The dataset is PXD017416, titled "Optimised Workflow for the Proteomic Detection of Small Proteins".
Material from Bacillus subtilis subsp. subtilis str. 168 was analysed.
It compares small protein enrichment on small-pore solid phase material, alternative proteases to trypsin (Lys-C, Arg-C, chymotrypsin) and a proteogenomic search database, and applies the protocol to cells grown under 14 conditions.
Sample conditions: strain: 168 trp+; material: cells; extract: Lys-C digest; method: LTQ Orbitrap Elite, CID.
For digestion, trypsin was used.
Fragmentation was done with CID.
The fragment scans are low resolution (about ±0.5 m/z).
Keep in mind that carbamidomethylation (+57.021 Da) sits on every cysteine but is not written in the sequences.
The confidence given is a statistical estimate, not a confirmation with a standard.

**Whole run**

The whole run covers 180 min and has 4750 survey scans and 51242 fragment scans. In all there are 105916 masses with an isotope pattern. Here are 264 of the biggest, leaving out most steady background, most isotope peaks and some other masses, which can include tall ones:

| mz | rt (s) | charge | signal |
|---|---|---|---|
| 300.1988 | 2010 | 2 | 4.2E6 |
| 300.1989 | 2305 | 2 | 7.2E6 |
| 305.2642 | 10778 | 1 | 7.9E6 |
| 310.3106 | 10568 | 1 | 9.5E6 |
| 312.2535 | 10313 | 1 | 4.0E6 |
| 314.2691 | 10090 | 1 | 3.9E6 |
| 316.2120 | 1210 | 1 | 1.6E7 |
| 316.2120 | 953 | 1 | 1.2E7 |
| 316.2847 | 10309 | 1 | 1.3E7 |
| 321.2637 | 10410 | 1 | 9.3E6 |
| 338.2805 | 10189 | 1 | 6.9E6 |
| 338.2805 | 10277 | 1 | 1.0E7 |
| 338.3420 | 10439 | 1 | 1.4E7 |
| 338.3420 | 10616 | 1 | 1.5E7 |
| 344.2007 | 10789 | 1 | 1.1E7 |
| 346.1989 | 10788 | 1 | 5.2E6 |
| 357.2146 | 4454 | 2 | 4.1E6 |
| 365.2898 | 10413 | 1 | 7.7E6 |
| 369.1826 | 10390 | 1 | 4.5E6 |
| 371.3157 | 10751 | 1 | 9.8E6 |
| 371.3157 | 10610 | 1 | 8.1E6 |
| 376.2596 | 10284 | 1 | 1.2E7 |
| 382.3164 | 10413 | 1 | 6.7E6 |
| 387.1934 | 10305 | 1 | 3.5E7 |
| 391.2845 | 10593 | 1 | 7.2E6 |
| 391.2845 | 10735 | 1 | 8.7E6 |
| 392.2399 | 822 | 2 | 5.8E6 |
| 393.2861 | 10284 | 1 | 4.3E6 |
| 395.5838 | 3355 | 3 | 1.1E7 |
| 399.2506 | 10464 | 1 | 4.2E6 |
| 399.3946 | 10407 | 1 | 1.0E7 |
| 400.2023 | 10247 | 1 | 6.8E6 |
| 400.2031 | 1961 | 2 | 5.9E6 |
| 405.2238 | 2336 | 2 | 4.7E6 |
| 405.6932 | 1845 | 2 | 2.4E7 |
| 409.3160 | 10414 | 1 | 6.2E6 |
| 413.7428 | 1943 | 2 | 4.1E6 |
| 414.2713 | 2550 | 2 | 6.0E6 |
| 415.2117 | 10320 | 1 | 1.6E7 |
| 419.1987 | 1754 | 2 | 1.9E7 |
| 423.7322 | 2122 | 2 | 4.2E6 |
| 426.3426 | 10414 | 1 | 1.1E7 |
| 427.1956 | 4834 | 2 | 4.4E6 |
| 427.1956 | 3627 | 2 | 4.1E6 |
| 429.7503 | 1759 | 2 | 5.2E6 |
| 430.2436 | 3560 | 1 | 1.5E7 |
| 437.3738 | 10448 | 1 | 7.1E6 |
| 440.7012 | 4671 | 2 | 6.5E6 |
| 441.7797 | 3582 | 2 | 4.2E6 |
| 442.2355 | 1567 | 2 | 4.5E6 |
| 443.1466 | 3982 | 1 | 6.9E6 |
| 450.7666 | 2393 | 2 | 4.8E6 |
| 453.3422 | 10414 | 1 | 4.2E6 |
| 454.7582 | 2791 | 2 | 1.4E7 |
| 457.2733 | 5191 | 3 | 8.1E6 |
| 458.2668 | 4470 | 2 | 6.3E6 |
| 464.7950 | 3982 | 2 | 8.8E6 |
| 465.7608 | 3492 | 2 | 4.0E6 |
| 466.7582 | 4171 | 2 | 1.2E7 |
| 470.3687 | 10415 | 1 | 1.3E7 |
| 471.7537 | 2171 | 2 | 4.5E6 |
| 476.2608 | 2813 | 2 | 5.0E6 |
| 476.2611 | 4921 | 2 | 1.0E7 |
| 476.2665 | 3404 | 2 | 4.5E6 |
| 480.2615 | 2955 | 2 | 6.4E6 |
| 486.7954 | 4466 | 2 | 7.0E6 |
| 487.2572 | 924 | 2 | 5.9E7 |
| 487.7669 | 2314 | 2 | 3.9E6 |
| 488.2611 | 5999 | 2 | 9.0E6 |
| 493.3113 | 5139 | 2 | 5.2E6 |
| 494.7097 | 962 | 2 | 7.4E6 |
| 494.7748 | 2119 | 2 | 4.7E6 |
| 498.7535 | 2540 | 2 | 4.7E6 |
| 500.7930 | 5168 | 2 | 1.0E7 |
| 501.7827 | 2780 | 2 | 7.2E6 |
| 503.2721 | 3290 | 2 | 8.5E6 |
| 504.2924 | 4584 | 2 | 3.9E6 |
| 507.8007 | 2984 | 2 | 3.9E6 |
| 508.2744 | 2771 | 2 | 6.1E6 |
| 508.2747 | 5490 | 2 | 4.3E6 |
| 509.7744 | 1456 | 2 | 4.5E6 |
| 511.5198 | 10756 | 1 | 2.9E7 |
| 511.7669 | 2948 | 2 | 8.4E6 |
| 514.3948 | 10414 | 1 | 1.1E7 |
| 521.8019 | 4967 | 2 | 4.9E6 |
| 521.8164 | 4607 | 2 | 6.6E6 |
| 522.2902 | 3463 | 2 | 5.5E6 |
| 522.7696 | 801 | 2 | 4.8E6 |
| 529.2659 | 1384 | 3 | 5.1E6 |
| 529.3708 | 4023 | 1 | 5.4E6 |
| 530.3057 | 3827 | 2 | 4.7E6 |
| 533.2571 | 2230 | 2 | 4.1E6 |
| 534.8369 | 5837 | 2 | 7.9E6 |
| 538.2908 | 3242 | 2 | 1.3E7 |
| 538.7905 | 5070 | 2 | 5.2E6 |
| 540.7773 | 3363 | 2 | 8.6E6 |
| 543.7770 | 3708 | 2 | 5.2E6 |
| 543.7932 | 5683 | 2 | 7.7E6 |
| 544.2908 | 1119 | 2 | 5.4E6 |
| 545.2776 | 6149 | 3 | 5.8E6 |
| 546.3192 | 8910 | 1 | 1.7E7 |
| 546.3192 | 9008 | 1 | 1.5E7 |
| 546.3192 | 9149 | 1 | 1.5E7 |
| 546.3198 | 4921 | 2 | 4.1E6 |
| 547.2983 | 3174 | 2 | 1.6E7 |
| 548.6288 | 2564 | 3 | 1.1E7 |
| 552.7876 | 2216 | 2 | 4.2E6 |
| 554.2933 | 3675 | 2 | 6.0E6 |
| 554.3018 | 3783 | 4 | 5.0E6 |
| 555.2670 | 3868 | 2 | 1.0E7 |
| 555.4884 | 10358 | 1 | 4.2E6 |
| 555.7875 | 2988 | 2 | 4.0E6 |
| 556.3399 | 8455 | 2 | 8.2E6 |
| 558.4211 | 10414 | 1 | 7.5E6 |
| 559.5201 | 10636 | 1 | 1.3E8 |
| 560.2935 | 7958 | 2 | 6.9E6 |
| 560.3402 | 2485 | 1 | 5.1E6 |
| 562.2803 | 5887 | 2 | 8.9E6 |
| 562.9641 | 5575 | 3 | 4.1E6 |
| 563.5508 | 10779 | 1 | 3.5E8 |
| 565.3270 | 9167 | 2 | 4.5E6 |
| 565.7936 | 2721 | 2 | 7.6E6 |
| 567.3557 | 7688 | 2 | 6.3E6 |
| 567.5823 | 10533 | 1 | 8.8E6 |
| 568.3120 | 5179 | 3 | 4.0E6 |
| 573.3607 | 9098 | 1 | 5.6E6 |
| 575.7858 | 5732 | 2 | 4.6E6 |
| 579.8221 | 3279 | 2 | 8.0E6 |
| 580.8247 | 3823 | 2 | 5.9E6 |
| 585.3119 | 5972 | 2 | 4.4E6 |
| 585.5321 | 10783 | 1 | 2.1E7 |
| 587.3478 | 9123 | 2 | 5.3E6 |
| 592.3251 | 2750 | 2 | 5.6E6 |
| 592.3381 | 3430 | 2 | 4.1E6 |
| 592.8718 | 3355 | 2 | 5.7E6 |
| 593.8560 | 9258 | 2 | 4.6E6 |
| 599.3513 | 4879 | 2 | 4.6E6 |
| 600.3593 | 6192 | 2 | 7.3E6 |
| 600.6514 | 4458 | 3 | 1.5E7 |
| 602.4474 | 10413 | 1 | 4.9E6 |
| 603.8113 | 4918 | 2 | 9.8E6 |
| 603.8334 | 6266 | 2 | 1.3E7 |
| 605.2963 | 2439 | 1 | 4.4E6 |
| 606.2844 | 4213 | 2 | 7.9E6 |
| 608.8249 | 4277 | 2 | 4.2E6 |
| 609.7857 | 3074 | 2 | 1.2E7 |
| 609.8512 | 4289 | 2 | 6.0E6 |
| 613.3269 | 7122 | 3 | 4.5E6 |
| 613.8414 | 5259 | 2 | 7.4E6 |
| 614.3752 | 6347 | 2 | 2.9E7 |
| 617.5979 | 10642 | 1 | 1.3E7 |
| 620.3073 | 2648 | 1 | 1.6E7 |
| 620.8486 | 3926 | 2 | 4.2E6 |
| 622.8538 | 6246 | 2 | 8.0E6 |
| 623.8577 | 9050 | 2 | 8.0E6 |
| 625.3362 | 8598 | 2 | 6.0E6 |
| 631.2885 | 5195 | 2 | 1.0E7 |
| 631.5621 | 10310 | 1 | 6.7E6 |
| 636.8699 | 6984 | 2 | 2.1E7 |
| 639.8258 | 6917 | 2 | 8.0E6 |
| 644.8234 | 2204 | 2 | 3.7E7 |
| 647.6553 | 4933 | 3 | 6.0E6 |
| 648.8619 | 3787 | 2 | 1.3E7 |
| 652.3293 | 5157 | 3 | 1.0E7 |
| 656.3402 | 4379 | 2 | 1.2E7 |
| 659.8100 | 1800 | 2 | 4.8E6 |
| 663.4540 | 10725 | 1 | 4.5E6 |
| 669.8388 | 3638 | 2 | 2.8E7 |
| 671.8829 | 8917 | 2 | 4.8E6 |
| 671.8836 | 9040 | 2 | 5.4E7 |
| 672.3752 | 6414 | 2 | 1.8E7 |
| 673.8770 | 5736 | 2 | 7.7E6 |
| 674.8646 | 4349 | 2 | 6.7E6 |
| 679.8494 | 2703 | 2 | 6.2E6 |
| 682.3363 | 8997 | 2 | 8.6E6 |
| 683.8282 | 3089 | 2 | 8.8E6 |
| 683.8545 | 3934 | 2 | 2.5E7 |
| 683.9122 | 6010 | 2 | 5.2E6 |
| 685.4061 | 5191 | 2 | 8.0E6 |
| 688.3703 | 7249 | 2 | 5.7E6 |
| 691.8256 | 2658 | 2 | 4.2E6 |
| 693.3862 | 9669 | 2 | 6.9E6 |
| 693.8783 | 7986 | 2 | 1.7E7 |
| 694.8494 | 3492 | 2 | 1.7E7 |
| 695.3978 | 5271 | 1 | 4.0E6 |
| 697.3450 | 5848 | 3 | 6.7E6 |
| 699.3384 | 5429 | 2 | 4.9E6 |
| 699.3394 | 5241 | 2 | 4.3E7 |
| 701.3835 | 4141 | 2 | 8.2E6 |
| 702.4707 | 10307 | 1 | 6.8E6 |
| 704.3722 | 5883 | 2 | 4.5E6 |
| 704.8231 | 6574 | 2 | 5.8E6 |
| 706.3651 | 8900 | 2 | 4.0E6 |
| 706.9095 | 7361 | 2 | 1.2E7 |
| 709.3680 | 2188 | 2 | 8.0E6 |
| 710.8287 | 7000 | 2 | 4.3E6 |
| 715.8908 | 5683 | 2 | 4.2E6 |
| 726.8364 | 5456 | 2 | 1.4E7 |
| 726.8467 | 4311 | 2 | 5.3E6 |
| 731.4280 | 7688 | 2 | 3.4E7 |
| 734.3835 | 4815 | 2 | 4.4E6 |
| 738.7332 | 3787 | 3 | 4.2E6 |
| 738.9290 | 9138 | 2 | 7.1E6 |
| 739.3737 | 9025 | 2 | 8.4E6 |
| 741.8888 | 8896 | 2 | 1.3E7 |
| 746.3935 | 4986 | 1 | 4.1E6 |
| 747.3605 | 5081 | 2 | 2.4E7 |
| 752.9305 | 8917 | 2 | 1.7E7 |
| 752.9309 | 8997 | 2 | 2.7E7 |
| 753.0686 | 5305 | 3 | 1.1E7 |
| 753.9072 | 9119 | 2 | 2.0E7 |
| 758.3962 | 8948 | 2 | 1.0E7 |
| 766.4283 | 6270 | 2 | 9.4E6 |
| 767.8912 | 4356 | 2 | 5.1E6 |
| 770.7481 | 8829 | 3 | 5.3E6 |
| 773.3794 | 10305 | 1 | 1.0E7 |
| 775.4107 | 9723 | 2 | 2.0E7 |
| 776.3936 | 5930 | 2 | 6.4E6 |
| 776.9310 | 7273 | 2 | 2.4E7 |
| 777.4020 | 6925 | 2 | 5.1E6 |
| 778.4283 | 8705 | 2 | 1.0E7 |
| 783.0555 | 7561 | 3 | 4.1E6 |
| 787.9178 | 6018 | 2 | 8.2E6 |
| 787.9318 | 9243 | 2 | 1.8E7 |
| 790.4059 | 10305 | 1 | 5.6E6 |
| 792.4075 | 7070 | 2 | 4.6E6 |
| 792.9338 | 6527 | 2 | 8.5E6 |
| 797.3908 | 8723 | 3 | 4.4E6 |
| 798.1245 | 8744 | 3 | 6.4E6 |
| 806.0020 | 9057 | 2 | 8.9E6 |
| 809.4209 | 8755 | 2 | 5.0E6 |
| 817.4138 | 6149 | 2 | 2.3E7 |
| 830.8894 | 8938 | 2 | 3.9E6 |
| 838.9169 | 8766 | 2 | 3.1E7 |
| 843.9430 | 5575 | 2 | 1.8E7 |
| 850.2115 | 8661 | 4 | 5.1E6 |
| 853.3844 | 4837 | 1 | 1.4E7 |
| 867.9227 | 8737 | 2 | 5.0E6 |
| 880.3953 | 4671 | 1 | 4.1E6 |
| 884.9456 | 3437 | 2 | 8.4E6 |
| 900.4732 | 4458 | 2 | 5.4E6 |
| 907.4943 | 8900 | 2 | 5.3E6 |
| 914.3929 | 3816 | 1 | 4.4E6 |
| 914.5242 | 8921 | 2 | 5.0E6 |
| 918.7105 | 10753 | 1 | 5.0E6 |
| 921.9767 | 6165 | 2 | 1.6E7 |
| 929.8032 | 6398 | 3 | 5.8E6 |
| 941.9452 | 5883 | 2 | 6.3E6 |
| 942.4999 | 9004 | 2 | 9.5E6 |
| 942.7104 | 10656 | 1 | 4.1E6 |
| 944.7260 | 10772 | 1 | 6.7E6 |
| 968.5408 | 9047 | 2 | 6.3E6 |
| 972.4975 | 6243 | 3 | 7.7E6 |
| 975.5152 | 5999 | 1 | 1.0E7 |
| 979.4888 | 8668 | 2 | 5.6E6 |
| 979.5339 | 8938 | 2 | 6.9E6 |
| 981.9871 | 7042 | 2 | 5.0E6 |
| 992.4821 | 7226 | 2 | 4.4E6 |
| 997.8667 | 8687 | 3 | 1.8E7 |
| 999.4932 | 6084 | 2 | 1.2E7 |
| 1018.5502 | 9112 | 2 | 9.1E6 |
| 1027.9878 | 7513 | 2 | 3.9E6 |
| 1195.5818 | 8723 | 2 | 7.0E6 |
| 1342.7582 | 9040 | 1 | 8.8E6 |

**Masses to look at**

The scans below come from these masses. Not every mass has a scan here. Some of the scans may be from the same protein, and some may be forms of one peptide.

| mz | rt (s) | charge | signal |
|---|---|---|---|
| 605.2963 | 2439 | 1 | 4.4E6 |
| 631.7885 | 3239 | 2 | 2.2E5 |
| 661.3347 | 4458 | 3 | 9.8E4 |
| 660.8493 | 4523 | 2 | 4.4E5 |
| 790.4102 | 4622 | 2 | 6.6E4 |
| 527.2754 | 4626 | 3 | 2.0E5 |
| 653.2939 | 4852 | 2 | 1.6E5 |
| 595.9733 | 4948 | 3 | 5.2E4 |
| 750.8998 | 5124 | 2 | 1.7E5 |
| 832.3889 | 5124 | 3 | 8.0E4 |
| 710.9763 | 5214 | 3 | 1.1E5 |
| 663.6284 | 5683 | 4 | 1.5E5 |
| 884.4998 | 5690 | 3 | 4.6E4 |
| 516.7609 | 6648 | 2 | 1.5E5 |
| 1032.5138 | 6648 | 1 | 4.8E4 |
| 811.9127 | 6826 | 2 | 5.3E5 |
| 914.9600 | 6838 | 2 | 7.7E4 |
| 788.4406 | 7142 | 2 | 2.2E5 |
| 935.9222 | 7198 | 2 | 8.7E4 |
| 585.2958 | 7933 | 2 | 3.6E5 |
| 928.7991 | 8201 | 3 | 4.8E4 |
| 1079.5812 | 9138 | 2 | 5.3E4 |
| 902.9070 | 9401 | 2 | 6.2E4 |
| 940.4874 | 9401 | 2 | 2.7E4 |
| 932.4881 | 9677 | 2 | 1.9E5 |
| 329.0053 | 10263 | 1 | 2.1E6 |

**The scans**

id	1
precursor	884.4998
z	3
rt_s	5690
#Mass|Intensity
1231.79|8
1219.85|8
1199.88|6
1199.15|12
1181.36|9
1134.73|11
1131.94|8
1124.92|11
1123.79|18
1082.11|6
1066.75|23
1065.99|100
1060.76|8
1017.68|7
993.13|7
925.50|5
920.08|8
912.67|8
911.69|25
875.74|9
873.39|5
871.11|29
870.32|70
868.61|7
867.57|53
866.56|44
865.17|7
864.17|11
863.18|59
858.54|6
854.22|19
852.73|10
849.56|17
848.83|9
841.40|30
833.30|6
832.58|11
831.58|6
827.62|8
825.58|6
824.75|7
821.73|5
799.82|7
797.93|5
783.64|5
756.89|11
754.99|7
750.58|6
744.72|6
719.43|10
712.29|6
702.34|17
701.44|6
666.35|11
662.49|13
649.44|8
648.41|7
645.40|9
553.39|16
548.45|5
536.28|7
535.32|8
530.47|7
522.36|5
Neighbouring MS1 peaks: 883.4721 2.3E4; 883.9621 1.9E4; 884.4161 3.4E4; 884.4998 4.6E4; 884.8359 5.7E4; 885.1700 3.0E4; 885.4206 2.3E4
Interpretation: none found

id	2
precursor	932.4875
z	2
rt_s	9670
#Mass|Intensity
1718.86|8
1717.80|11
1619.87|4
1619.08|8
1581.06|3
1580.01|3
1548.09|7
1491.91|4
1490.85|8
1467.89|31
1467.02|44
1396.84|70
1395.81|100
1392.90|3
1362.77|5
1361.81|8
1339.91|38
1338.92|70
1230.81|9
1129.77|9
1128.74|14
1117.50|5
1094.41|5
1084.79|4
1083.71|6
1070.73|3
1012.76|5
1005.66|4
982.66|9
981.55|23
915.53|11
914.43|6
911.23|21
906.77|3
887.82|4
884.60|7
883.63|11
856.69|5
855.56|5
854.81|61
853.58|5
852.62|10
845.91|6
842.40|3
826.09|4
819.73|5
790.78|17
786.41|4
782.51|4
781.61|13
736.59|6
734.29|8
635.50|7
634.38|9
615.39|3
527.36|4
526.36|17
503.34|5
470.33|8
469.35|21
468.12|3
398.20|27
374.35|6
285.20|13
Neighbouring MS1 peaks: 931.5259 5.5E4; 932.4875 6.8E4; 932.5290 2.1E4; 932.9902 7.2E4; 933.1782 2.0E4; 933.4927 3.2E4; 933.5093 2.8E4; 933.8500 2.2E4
Interpretation: (+43.01)-IGAIAGPLFEAFMEGAVK
Conf.: 90%
Other candidates: none found
Source protein: Acetyl-coenzyme A synthetase (acsA, P39062)
Peak assignments:
b3: 285.20
y4: 374.35
b4: 398.20
b5: 469.35
b5 isotope: 470.33
y5: 503.34
b6: 526.36
b6 isotope: 527.36
y6: 634.38
y14++: 734.29
b8: 736.59
y7: 781.61
y7 isotope: 782.51
y15++: 790.78
y16++: 826.09
y8: 852.62
y8 isotope: 853.58
y17++: 854.81
a9: 855.56
b9: 883.63
b9 isotope: 884.60
y9: 981.55
y9 isotope: 982.66
b10: 1012.76
b11: 1083.71
b11 isotope: 1084.79
y10: 1128.74
y10 isotope: 1129.77
b12: 1230.81
y12: 1338.92
y12 isotope: 1339.91
b13: 1361.81
b13 isotope: 1362.77
y13: 1395.81
y13 isotope: 1396.84
y14: 1467.02
y14 isotope: 1467.89
b14: 1490.85
b14 isotope: 1491.91
b15: 1548.09
y15: 1580.01
y15 isotope: 1581.06
b16: 1619.08
b17: 1717.80
b17 isotope: 1718.86

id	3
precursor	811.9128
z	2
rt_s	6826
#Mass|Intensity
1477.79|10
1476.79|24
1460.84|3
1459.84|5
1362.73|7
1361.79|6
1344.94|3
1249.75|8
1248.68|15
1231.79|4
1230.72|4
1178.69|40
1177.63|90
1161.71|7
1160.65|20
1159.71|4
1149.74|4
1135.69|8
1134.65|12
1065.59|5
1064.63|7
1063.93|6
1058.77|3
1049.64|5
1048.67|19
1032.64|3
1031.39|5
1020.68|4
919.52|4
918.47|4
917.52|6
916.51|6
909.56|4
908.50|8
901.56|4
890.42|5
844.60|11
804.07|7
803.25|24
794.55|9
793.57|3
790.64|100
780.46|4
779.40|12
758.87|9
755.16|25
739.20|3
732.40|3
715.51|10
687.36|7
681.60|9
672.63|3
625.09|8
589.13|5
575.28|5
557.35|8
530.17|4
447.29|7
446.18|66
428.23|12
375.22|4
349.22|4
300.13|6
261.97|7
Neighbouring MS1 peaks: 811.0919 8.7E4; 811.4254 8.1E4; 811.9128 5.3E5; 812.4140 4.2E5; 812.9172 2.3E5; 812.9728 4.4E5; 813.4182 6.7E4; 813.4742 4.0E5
Interpretation: (+43.01)-AFIALREGFEPSDK
Conf.: 90%
Other candidates: none found
Source protein: Acetyl-coenzyme A synthetase (acsA, P39062)
Peak assignments:
y3: 349.22
b3: 375.22
y4-H2O or b4-H2O: 428.23
y4: 446.18
y4 isotope: 447.29
y5-H2O: 557.35
y5: 575.28
y11++: 625.09
y12++ or b12++: 681.60
b6: 715.51
y13++: 755.16
y7: 779.40
y7 isotope: 780.46
prec-H2O++: 803.25
b7: 844.60
y8-H2O: 890.42
b8: 901.56
y8: 908.50
y8 isotope: 909.56
a9: 1020.68
b9: 1048.67
b9 isotope: 1049.64
y9: 1064.63
y9 isotope: 1065.59
a10: 1149.74
b10-NH3 or y10-NH3: 1160.65
y10: 1177.63
y10 isotope: 1178.69
y11-H2O: 1230.72
y11: 1248.68
y11 isotope: 1249.75
b13-NH3: 1459.84
b13-NH3 isotope: 1460.84
b13: 1476.79
b13 isotope: 1477.79

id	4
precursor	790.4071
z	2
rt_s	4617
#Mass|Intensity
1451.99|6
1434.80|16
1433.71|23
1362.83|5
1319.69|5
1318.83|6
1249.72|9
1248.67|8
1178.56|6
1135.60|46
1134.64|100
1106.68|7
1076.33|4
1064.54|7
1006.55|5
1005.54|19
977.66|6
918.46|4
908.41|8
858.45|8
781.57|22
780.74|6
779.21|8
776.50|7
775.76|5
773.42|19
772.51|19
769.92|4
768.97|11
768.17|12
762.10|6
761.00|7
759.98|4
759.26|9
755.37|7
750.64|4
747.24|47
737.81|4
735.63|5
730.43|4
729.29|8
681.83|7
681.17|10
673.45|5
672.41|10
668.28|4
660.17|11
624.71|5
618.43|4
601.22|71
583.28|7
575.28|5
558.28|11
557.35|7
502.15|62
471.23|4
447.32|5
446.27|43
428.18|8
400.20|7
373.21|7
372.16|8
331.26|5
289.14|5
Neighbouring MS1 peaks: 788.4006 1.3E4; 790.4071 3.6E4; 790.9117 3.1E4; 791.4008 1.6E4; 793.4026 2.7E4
Compared with scan 3, the neutral mass is about 43.01 Da lighter. The peaks in common include scan 3's y4, y5, y7, y8, y9 and y11. Shifted by that mass: scan 3's b6 to 672.41, b8 to 858.45, b9 to 1005.54, b13 to 1433.71.
Interpretation: AFIALREGFEPSDK
Conf.: 99%
Other candidates: none found
Source protein: Acetyl-coenzyme A synthetase (acsA, P39062)
Peak assignments:
y3-H2O: 331.26
y4-H2O: 428.18
y4: 446.27
y4 isotope: 447.32
y5-H2O: 557.35
y5-NH3: 558.28
y5: 575.28
b6: 672.41
b6 isotope: 673.45
y12++: 681.17
a7: 773.42
y7: 779.21
prec-H2O++: 781.57
b8: 858.45
y8: 908.41
b9: 1005.54
b9 isotope: 1006.55
y9: 1064.54
a10: 1106.68
b10: 1134.64
b10 isotope: 1135.60
y11: 1248.67
b12: 1318.83
b12 isotope: 1319.69
b13: 1433.71
b13 isotope: 1434.80

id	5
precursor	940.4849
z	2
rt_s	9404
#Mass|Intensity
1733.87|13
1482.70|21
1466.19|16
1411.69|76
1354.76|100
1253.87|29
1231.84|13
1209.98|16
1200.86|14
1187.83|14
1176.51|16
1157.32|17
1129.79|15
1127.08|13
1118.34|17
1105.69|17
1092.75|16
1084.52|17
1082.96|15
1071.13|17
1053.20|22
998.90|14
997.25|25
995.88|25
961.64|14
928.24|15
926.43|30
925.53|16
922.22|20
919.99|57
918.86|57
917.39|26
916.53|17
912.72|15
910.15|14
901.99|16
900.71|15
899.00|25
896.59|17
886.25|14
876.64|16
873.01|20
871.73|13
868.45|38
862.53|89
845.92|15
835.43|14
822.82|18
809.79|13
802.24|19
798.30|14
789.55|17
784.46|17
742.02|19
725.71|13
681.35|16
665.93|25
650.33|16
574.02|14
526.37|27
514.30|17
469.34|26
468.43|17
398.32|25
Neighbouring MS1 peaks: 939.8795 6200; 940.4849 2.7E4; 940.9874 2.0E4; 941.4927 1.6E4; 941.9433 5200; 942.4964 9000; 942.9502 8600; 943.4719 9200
Relative to scan 2, this peptide measures about 15.99 Da heavier. Recurring here: that scan's b4, b5 and b6. Moved by the same mass: scan 2's b17 to 1733.87, y6 to 650.33, y8 to 868.45, y12 to 1354.76, y13 to 1411.69.
Interpretation: (+43.01)-IGAIAGPLFEAFM(+15.99)EGAVK
Conf.: 85%
Other candidates: none found
Source protein: Acetyl-coenzyme A synthetase (acsA, P39062)
Peak assignments:
b4: 398.32
b5: 469.34
b6: 526.37
y6: 650.33
y14++: 742.02
y17++: 862.53
y8: 868.45
y12: 1354.76
y13: 1411.69
y14: 1482.70
b17: 1733.87

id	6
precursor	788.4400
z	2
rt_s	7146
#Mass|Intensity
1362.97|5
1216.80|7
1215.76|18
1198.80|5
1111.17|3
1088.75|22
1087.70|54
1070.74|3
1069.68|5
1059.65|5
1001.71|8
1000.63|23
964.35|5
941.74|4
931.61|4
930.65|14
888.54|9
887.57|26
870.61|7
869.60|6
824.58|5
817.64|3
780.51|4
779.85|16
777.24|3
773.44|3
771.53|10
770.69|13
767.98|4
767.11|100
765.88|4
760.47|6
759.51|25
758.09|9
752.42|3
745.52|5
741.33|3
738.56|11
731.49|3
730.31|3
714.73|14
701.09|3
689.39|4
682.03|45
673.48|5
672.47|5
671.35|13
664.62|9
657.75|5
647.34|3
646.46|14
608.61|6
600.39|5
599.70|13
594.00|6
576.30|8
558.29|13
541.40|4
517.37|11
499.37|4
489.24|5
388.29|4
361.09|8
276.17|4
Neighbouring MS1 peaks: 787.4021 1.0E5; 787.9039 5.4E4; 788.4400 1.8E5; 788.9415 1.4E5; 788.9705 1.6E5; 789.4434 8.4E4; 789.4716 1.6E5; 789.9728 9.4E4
Interpretation: (+43.01)-GIFQSLQIEELKK
Conf.: 90%
Other candidates: none found
Source protein: Putative enoyl-CoA hydratase/isomerase YhaR (yhaR, O07533)
Peak assignments:
b3: 361.09
y3: 388.29
b4: 489.24
y4-H2O: 499.37
y4: 517.37
b5-H2O: 558.29
b5: 576.30
y5: 646.46
y5 isotope: 647.34
b6-H2O: 671.35
y11++: 682.03
b6: 689.39
y12++: 738.56
y6: 759.51
y6 isotope: 760.47
y7-H2O: 869.60
y7-NH3: 870.61
y7: 887.57
y7 isotope: 888.54
b8: 930.65
b8 isotope: 931.61
y8: 1000.63
y8 isotope: 1001.71
b9: 1059.65
y9-H2O: 1069.68
y9: 1087.70
y9 isotope: 1088.75
y10-NH3: 1198.80
y10: 1215.76
y10 isotope: 1216.80

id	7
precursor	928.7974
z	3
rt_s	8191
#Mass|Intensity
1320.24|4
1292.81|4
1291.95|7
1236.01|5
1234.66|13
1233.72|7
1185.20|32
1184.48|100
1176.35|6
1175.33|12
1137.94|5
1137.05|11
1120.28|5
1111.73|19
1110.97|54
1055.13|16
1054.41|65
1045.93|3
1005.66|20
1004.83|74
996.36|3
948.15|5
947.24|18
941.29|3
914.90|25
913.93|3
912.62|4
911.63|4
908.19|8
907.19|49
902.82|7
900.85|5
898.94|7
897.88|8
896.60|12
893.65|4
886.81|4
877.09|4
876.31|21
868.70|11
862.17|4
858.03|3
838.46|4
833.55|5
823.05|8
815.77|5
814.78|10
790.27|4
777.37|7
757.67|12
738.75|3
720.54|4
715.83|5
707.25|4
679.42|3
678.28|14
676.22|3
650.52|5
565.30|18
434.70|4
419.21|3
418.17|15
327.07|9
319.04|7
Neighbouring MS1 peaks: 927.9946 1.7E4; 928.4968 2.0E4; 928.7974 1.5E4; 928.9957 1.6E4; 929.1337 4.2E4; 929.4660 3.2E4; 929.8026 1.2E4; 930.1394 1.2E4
Interpretation: (+43.01)-DCVFLVDTYDTLRSGMPNAIRVAK
Conf.: 90%
Other candidates: none found
Source protein: Nicotinate phosphoribosyltransferase (pncB, O32090)
Peak assignments:
b2: 319.04
b3: 418.17
b3 isotope: 419.21
b4: 565.30
b5: 678.28
b5 isotope: 679.42
y13++: 707.25
y14++: 757.67
b6: 777.37
y15++: 814.78
y22+++: 823.05
y8: 868.70
y23+++: 876.31
b15++: 893.65
y16++: 896.60
y17++: 947.24
y18++: 1004.83
y19++: 1054.41
y20++: 1110.97
y21-H2O++: 1175.33
y21++: 1184.48
y22++: 1233.72
b21++: 1234.66

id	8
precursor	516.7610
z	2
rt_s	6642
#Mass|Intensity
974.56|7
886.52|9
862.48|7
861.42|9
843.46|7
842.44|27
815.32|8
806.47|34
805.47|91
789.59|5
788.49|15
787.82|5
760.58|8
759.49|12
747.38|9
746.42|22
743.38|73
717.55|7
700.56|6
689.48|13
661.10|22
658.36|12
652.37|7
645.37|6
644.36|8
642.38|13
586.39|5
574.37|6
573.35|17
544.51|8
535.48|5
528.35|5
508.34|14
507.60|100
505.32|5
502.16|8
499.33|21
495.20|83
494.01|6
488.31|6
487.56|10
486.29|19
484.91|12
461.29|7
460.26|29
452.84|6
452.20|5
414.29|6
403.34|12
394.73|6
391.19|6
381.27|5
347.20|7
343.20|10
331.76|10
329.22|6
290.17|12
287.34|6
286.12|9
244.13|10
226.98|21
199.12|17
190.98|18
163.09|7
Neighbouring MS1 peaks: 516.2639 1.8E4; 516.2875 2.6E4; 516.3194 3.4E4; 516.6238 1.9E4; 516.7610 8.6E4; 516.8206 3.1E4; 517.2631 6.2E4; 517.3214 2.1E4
Interpretation: (+43.01)-FVTNFYAK
Conf.: 90%
Other candidates: none found
Source protein: Nicotinate phosphoribosyltransferase (pncB, O32090)
Peak assignments:
a1: 163.09
b1: 190.98
b2: 290.17
y3: 381.27
b3: 391.19
b4: 505.32
prec-H2O++: 507.60
y4: 528.35
y5: 642.38
b5: 652.37
y6: 743.38
b6: 815.32
y7: 842.44
y7 isotope: 843.46
b7: 886.52

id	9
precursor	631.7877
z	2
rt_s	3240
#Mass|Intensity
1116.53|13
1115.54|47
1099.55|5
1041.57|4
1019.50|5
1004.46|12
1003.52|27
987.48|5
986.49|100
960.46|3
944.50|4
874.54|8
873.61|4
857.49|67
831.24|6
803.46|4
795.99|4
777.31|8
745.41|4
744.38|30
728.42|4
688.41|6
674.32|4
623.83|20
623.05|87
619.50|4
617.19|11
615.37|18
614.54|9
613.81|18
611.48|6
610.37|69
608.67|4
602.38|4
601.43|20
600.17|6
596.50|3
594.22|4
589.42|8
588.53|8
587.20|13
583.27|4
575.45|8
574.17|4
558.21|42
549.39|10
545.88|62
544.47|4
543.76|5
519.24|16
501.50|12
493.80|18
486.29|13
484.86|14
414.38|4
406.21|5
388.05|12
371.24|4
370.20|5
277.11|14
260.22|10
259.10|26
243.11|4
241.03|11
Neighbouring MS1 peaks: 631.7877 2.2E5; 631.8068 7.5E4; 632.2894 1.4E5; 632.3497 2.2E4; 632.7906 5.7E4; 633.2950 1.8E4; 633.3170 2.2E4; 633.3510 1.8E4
Interpretation: SRIEEELEEE
Conf.: 90%
Other candidates: none found
Source protein: Nicotinate phosphoribosyltransferase (pncB, O32090)
Peak assignments:
y2-H2O: 259.10
y2: 277.11
y3: 406.21
b4: 486.29
b8++: 493.80
y4: 519.24
b9++: 558.21
b5: 615.37
prec-H2O++: 623.05
b6: 744.38
b6 isotope: 745.41
y6: 777.31
b7: 857.49
b8: 986.49
b8 isotope: 987.48
y8: 1019.50
b9: 1115.54
b9 isotope: 1116.53

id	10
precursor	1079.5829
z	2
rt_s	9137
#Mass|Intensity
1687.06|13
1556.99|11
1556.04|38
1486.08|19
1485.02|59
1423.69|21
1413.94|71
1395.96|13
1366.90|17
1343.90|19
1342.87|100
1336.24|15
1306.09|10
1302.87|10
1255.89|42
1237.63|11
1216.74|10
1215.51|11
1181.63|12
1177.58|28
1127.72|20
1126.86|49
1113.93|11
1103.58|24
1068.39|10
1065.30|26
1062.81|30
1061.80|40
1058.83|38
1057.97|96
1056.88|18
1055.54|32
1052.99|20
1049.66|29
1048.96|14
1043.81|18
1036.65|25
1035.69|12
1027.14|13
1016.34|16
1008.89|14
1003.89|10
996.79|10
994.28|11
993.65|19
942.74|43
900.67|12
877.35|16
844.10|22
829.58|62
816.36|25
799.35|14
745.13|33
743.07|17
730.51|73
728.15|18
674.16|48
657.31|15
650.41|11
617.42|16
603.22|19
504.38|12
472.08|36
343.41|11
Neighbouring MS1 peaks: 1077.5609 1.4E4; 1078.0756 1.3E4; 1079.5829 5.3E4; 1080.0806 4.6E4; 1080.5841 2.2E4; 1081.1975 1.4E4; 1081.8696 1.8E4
Interpretation: (+43.01)-EAVEMAAASEALIVLLRGSGK
Conf.: 85%
Other candidates: none found
Source protein: Putative enoyl-CoA hydratase/isomerase YhaR (yhaR, O07533)
Peak assignments:
b3: 343.41
b4: 472.08
y5: 504.38
b5: 603.22
y6: 617.42
b6: 674.16
y7: 730.51
y15++: 743.07
b7: 745.13
b8: 816.36
y8: 829.58
y17++: 844.10
y9: 942.74
y20++: 993.65
y10: 1055.54
b11: 1103.58
y11: 1126.86
y11 isotope: 1127.72
y12: 1255.89
y13: 1342.87
y13 isotope: 1343.90
y14-H2O: 1395.96
y14: 1413.94
y15: 1485.02
y15 isotope: 1486.08
y16: 1556.04
y16 isotope: 1556.99
y17: 1687.06

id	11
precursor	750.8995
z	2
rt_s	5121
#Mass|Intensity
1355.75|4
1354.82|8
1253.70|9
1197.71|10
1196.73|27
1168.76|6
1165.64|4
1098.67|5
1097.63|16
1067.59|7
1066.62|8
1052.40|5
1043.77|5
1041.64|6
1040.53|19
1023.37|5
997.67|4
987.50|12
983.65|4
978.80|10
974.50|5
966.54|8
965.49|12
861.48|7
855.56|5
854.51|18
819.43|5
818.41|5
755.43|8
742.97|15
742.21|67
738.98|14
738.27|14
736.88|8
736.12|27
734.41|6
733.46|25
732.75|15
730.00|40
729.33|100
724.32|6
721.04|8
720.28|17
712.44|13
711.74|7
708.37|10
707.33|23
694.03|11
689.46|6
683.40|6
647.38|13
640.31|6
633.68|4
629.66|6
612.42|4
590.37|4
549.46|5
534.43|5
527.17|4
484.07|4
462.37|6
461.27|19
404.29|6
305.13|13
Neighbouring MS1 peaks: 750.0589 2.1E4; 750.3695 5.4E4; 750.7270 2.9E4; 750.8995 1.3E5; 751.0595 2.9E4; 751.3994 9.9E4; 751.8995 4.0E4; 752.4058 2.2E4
Interpretation: (+43.01)-AQGARIDVWGVGTK
Conf.: 85%
Other candidates: none found
Source protein: Nicotinate phosphoribosyltransferase (pncB, O32090)
Peak assignments:
y3: 305.13
y4: 404.29
y5: 461.27
y5 isotope: 462.37
b5: 527.17
a6: 612.42
b6: 640.31
y6: 647.38
y13++: 694.03
y7-NH3: 729.33
prec-H2O++: 742.21
b7: 755.43
b8: 854.51
b8 isotope: 855.56
y8: 861.48
y9: 974.50
b9: 1040.53
b9 isotope: 1041.64
b10: 1097.63
b10 isotope: 1098.67
b11: 1196.73
b11 isotope: 1197.71
b12: 1253.70
b13: 1354.82
b13 isotope: 1355.75

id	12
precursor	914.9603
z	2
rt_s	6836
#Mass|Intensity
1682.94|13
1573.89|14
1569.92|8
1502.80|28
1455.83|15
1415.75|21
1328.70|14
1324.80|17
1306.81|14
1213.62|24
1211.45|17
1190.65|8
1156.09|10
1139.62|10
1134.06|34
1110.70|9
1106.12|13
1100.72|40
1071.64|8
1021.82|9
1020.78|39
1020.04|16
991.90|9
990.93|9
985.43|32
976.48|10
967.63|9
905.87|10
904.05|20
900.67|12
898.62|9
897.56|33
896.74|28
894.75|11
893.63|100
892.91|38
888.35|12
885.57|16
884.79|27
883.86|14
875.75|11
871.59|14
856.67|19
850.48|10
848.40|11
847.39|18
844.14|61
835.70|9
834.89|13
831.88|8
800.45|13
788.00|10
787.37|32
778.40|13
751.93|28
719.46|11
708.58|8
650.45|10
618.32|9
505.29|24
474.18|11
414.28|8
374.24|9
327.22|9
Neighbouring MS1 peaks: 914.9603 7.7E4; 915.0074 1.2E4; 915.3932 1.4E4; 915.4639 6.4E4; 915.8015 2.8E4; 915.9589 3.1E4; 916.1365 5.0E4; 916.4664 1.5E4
Interpretation: (+43.01)-VIASSDLDEHTIMNLK
Conf.: 90%
Other candidates: none found
Source protein: Nicotinate phosphoribosyltransferase (pncB, O32090)
Peak assignments:
b3: 327.22
y3: 374.24
b4: 414.28
y4: 505.29
y5: 618.32
y12++: 708.58
y6: 719.46
y13++: 751.93
y14++: 787.37
y15++: 844.14
y7: 856.67
prec-H2O++: 905.87
y8-H2O: 967.63
y8: 985.43
y9: 1100.72
b10: 1110.70
b11: 1211.45
y10: 1213.62
b12-H2O: 1306.81
b12: 1324.80
y11: 1328.70
y12: 1415.75
b13: 1455.83
y13: 1502.80
b14: 1569.92
y14: 1573.89
b15: 1682.94

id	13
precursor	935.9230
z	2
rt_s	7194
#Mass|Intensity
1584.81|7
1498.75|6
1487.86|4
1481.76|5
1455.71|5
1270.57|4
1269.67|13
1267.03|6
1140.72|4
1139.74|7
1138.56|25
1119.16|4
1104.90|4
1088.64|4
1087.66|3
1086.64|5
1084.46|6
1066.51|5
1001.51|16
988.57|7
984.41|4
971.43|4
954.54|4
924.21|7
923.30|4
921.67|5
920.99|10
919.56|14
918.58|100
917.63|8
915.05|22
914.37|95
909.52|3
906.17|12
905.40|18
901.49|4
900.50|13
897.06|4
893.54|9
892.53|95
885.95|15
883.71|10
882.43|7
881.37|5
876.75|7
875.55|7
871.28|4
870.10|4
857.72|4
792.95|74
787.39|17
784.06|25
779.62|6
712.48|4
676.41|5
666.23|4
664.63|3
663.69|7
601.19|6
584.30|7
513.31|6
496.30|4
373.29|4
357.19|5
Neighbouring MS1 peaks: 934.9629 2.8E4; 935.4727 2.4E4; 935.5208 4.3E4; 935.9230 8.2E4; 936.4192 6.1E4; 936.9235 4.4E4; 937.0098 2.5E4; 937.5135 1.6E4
Interpretation: (+43.01)-GWPSMMHTIWNNPEK
Conf.: 85%
Other candidates: none found
Source protein: Acetyl-coenzyme A synthetase (acsA, P39062)
Peak assignments:
y3: 373.29
y5: 601.19
y13-H2O++: 784.06
y6: 787.39
y13++: 792.95
y7-H2O: 882.43
y14++: 885.95
y7: 900.50
y7 isotope: 901.49
b8: 971.43
y8-NH3: 984.41
y8: 1001.51
b9-H2O: 1066.51
b9: 1084.46
y9: 1138.56
y9 isotope: 1139.74
y10: 1269.67
b10: 1270.57
b12-NH3: 1481.76
b12: 1498.75
y13: 1584.81

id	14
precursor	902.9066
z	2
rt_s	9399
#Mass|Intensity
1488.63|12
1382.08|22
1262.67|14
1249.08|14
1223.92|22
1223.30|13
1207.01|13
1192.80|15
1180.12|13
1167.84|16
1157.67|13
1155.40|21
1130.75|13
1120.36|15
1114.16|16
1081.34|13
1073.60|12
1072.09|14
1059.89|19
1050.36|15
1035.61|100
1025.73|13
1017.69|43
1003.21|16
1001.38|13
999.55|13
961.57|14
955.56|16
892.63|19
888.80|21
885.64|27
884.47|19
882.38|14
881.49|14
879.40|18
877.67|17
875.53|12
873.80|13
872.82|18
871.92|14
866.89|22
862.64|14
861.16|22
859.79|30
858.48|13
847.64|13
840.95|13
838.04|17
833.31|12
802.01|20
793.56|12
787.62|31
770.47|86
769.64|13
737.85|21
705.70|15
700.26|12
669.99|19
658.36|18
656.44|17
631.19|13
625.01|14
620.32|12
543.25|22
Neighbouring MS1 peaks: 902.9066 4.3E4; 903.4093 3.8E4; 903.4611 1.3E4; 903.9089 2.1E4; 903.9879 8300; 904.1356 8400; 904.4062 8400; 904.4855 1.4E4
Interpretation: unassigned

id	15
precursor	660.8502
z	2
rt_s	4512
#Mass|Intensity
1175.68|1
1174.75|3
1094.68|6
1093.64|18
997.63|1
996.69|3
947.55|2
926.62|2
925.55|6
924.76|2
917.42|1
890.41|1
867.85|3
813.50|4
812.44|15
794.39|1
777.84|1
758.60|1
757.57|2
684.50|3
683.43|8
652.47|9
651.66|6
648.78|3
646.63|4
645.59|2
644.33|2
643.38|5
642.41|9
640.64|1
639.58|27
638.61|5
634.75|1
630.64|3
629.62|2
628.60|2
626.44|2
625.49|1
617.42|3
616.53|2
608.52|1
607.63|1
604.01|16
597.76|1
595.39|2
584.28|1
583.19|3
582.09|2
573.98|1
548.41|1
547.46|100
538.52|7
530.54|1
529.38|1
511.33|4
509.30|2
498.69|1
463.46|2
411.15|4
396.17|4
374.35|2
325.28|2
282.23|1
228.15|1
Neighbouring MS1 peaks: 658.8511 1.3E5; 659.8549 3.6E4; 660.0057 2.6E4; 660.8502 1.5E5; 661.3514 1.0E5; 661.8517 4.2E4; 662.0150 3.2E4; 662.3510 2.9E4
Interpretation: (+43.01)-ALPAIEGDHNLK
Conf.: 85%
Other candidates: none found
Source protein: Acetyl-coenzyme A synthetase (acsA, P39062)
Peak assignments:
b4: 396.17
y4: 511.33
y10++: 547.46
y11++: 604.01
b6: 638.61
y6: 683.43
y6 isotope: 684.50
y7: 812.44
y7 isotope: 813.50
y8: 925.55
y8 isotope: 926.62
b9: 947.55
y9: 996.69
y9 isotope: 997.63
y10: 1093.64
y10 isotope: 1094.68
b11: 1174.75
b11 isotope: 1175.68

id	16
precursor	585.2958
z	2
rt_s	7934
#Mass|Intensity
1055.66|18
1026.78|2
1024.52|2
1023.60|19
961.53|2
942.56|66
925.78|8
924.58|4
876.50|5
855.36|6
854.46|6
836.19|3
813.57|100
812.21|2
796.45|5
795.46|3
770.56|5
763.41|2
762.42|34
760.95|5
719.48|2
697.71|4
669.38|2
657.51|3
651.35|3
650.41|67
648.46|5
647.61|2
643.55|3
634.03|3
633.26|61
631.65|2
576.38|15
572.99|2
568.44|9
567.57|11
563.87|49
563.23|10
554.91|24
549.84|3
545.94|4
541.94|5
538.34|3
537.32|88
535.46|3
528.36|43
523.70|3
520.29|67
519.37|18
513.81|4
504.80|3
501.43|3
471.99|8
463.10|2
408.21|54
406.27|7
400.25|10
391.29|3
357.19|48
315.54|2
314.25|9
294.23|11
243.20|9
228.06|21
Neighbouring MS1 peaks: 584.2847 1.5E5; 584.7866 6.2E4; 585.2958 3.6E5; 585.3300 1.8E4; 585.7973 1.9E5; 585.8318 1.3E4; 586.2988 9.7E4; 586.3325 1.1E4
Interpretation: (+43.01)-AIEYLENFK
Conf.: 90%
Other candidates: none found
Source protein: Nicotinate phosphoribosyltransferase (pncB, O32090)
Peak assignments:
b2: 228.06
y2: 294.23
b3: 357.19
y3-NH3: 391.29
y3: 408.21
y4-H2O or y8-H2O++: 519.37
b4: 520.29
y8++: 528.36
y4: 537.32
y4 isotope: 538.34
prec-H2O++: 576.38
b5: 633.26
y5: 650.41
y5 isotope: 651.35
b6: 762.42
b6 isotope: 763.41
y6-H2O: 795.46
y6-NH3: 796.45
y6: 813.57
b7: 876.50
y7-H2O: 924.58
y7: 942.56
b8: 1023.60
b8 isotope: 1024.52
y8: 1055.66

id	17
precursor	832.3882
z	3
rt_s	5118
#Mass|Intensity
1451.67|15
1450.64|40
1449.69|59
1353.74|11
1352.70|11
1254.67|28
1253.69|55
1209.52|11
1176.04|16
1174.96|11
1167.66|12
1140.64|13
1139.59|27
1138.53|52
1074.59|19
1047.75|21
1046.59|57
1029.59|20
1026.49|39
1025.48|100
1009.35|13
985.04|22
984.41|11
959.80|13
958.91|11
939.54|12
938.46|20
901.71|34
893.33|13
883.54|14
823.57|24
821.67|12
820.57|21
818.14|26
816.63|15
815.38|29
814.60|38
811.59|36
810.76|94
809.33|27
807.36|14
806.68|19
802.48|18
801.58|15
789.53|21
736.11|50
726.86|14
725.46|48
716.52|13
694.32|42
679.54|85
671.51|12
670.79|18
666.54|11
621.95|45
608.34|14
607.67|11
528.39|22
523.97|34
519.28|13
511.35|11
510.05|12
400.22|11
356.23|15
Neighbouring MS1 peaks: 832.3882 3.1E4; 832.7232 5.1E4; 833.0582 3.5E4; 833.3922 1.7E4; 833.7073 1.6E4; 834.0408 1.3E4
Interpretation: (+43.01)-RISKPEEYPVDLSEDCWSNK
Conf.: 85%
Other candidates: none found
Source protein: Nicotinate phosphoribosyltransferase (pncB, O32090)
Peak assignments:
b3: 400.22
b4-NH3: 511.35
b8++: 523.97
b4: 528.39
b10++: 621.95
b11++: 679.54
y5: 694.32
y12++: 725.46
b12++: 736.11
y6: 809.33
b7: 883.54
b15++: 901.71
y7: 938.46
y7 isotope: 939.54
y16++: 984.41
y8: 1025.48
y8 isotope: 1026.49
b8-NH3: 1029.59
b8: 1046.59
b8 isotope: 1047.75
b17++: 1074.59
y9: 1138.53
y9 isotope: 1139.59
b19++: 1174.96
y10: 1253.69
y10 isotope: 1254.67
y11: 1352.70
y11 isotope: 1353.74
y12: 1449.69
y12 isotope: 1450.64

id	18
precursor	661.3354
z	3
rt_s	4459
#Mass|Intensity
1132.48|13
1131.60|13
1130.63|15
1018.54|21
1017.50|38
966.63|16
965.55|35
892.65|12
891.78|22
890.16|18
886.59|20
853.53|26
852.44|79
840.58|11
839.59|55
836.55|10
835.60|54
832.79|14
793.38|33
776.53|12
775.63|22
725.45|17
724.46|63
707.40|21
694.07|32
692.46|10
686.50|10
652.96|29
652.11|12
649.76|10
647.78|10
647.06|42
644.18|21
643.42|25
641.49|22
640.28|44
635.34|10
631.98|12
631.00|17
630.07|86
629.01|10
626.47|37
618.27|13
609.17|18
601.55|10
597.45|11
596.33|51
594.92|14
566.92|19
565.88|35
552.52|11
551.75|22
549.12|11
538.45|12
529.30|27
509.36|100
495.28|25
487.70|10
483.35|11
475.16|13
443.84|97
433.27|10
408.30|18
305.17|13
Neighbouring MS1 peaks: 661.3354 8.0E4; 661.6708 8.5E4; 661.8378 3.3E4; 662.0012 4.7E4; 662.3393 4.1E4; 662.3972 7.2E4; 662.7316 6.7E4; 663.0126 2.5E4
Interpretation: (+43.01)-GVLHVHEAMIQQYQTGK
Conf.: 70%
Other candidates: none found
Source protein: Acetyl-coenzyme A synthetase (acsA, P39062), if the peptide is right
Peak assignments:
y3: 305.17
b7++: 408.30
y4: 433.27
b8++: 443.84
y8++: 483.35
b9++: 509.36
y9++: 549.12
b10++: 565.88
y5: 596.33
y5 isotope: 597.45
b11++: 630.07
b6: 686.50
b12++: 694.07
y6-NH3: 707.40
y6: 724.46
y6 isotope: 725.45
b13++: 775.63
y14++: 835.60
b14++: 839.59
y7: 852.44
y7 isotope: 853.53
b8: 886.59
b15++: 890.16
y8: 965.55
y8 isotope: 966.63
b9: 1017.50
b9 isotope: 1018.54
b10: 1130.63
b10 isotope: 1131.60

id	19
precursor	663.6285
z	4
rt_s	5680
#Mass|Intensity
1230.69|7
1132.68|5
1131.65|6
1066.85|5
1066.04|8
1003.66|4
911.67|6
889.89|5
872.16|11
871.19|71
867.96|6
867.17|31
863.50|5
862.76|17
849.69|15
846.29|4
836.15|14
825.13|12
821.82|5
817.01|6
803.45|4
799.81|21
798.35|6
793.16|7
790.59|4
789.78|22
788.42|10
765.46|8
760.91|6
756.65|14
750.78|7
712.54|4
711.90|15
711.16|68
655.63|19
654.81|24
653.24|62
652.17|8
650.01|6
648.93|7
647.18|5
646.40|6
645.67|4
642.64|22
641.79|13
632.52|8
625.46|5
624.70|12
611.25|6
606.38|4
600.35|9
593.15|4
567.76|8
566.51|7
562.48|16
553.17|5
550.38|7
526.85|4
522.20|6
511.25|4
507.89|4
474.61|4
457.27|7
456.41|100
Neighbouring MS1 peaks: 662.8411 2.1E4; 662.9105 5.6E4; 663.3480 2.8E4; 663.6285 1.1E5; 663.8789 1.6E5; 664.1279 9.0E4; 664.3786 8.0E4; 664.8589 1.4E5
Interpretation: (+43.01)-LVEHPAIAEAGVIGKPDPVRGEIIK
Conf.: 75%
Other candidates: none found
Source protein: Acetyl-coenzyme A synthetase (acsA, P39062), if the peptide is right
Peak assignments:
y8++: 456.41
b4: 522.20
y10++: 562.48
y12++ or y19+++: 654.81
y21+++ or y13++: 711.16
y22+++ or b15-NH3++: 756.65
y14++: 760.91
y15++: 789.78
y23+++: 799.81
b7: 803.45
y16++: 825.13
b24+++: 836.15
b17++: 871.19
y8: 911.67
b9: 1003.66
y21++: 1066.04
b11: 1131.65
b11 isotope: 1132.68
b12: 1230.69

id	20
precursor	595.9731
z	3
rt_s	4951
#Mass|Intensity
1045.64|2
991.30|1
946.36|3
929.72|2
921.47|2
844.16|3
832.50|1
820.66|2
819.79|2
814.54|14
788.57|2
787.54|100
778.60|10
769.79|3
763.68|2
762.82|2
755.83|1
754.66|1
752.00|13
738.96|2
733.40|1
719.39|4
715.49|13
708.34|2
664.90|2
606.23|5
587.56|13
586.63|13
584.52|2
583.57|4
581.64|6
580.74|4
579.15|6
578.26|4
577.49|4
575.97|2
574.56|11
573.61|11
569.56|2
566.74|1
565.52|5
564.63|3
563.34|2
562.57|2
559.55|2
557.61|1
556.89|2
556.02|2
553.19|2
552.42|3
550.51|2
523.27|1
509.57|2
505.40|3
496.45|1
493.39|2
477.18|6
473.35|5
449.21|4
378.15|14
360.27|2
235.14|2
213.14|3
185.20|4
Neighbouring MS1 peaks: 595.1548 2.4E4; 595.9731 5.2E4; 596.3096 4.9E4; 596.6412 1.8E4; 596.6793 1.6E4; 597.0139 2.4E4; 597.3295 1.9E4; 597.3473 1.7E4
Against scan 12, the neutral mass is about 43.01 Da lighter. Recurring here: that scan's y4, y6, y12++, y13++, y14++ and y15++.
Interpretation: VIASSDLDEHTIMNLK
Conf.: 99%
Other candidates: none found
Source protein: Nicotinate phosphoribosyltransferase (pncB, O32090)
Peak assignments:
a2: 185.20
b2: 213.14
y4: 505.40
y12++: 708.34
y6: 719.39
y13++: 752.00
y14-H2O++: 778.60
y14++: 787.54
y15++: 844.16

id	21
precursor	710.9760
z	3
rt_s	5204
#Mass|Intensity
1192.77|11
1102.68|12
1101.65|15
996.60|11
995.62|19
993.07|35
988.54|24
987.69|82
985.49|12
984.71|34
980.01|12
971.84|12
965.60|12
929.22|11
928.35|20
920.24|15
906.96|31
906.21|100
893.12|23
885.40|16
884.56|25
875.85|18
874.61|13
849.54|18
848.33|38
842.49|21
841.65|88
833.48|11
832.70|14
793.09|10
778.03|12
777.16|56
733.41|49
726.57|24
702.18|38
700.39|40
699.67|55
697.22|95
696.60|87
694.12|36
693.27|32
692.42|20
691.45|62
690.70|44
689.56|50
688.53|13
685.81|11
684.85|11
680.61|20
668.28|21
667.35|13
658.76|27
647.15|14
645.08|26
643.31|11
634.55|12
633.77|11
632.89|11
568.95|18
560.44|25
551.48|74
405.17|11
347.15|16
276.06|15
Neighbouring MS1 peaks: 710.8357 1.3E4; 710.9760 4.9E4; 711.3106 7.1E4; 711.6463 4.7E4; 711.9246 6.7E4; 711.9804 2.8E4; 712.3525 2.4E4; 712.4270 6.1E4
Interpretation: (+43.01)-NYEETYRHFDWAEAEK
Conf.: 80%
Other candidates: none found
Source protein: Acetyl-coenzyme A synthetase (acsA, P39062), if the peptide is right
Peak assignments:
y2: 276.06
y3: 347.15
b8++: 568.95
y10++: 645.08
y15+++: 658.76
b10++: 699.67
y11++: 726.57
y6: 733.41
y12++: 777.16
b11++: 793.09
y13++: 841.65
y7: 848.33
b13++: 893.12
y14++: 906.21
b14++: 928.35
y15++: 987.69
b15++: 993.07
y8: 995.62
y8 isotope: 996.60

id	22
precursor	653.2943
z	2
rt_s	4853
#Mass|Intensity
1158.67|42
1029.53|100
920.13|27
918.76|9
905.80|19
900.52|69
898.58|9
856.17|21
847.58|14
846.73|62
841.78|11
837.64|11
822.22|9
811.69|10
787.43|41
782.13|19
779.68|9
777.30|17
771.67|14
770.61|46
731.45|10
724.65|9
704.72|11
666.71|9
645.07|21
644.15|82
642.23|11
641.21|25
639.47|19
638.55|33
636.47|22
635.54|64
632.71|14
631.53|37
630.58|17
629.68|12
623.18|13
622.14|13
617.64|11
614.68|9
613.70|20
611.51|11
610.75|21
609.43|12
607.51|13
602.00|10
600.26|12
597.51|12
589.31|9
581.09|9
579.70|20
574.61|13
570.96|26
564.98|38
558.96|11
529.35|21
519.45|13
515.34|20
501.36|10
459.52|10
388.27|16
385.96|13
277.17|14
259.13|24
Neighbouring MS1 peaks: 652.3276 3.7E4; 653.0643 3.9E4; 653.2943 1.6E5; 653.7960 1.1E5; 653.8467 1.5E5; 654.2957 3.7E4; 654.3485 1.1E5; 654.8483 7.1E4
Against scan 9, this peptide measures about 43.01 Da heavier. The peaks in common include scan 9's y2 and y6. Shifted by that mass: scan 9's b4 to 529.35, b6 to 787.43, b7 to 900.52, b8 to 1029.53, b9 to 1158.67.
Interpretation: (+43.01)-SRIEEELEEE
Conf.: 75%
Other candidates: none found
Source protein: Nicotinate phosphoribosyltransferase (pncB, O32090), if the peptide is right
Peak assignments:
a2 or y2-H2O: 259.13
y2: 277.17
a4: 501.36
b4: 529.35
prec-H2O++: 644.15
y6: 777.30
b6: 787.43
b7: 900.52
b8: 1029.53
b9: 1158.67

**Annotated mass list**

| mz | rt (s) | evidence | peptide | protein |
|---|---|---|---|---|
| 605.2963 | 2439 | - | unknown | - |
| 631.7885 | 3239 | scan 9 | SRIEEELEEE | pncB |
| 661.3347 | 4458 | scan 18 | (+43.01)-GVLHVHEAMIQQYQTGK (uncertain) | acsA, if the peptide is right |
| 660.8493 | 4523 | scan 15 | (+43.01)-ALPAIEGDHNLK | acsA |
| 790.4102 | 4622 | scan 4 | AFIALREGFEPSDK | acsA |
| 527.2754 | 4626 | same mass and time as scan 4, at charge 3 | AFIALREGFEPSDK | acsA |
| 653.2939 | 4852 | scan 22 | (+43.01)-SRIEEELEEE (uncertain) | pncB, if the peptide is right |
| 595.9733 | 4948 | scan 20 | VIASSDLDEHTIMNLK | pncB |
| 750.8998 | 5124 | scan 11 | (+43.01)-AQGARIDVWGVGTK | pncB |
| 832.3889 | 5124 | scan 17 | (+43.01)-RISKPEEYPVDLSEDCWSNK | pncB |
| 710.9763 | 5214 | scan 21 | (+43.01)-NYEETYRHFDWAEAEK (uncertain) | acsA, if the peptide is right |
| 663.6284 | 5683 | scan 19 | (+43.01)-LVEHPAIAEAGVIGKPDPVRGEIIK (uncertain) | acsA, if the peptide is right |
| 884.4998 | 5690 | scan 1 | unknown | - |
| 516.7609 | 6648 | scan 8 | (+43.01)-FVTNFYAK | pncB |
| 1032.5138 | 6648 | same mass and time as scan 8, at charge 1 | (+43.01)-FVTNFYAK | pncB |
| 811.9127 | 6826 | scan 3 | (+43.01)-AFIALREGFEPSDK | acsA |
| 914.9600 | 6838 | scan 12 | (+43.01)-VIASSDLDEHTIMNLK | pncB |
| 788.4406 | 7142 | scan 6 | (+43.01)-GIFQSLQIEELKK | yhaR |
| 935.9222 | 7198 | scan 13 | (+43.01)-GWPSMMHTIWNNPEK | acsA |
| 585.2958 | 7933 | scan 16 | (+43.01)-AIEYLENFK | pncB |
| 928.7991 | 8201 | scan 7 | (+43.01)-DCVFLVDTYDTLRSGMPNAIRVAK | pncB |
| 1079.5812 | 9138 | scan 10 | (+43.01)-EAVEMAAASEALIVLLRGSGK | yhaR |
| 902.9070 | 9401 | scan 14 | unknown | - |
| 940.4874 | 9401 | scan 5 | (+43.01)-IGAIAGPLFEAFM(+15.99)EGAVK | acsA |
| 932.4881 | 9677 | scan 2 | (+43.01)-IGAIAGPLFEAFMEGAVK | acsA |
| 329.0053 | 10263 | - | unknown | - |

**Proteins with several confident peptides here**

- Scans 2, 3, 4, 5, 13 and 15: 4 peptides of Acetyl-coenzyme A synthetase (acsA, P39062). These scans cover residues 5-16, 122-139, 411-425 and 501-514 of its 572 residues. Scans 18, 19 and 21 may belong here too.
- Scans 6 and 10: 2 peptides of Putative enoyl-CoA hydratase/isomerase YhaR (yhaR, O07533). These scans cover residues 36-56 and 208-220 of its 255 residues.
- Scans 7, 8, 9, 11, 12, 16, 17 and 20: 7 peptides of Nicotinate phosphoribosyltransferase (pncB, O32090). These scans cover residues 60-68, 228-251, 290-319, 407-414, 453-472 and 481-490 of its 490 residues. Scan 22 may belong here too.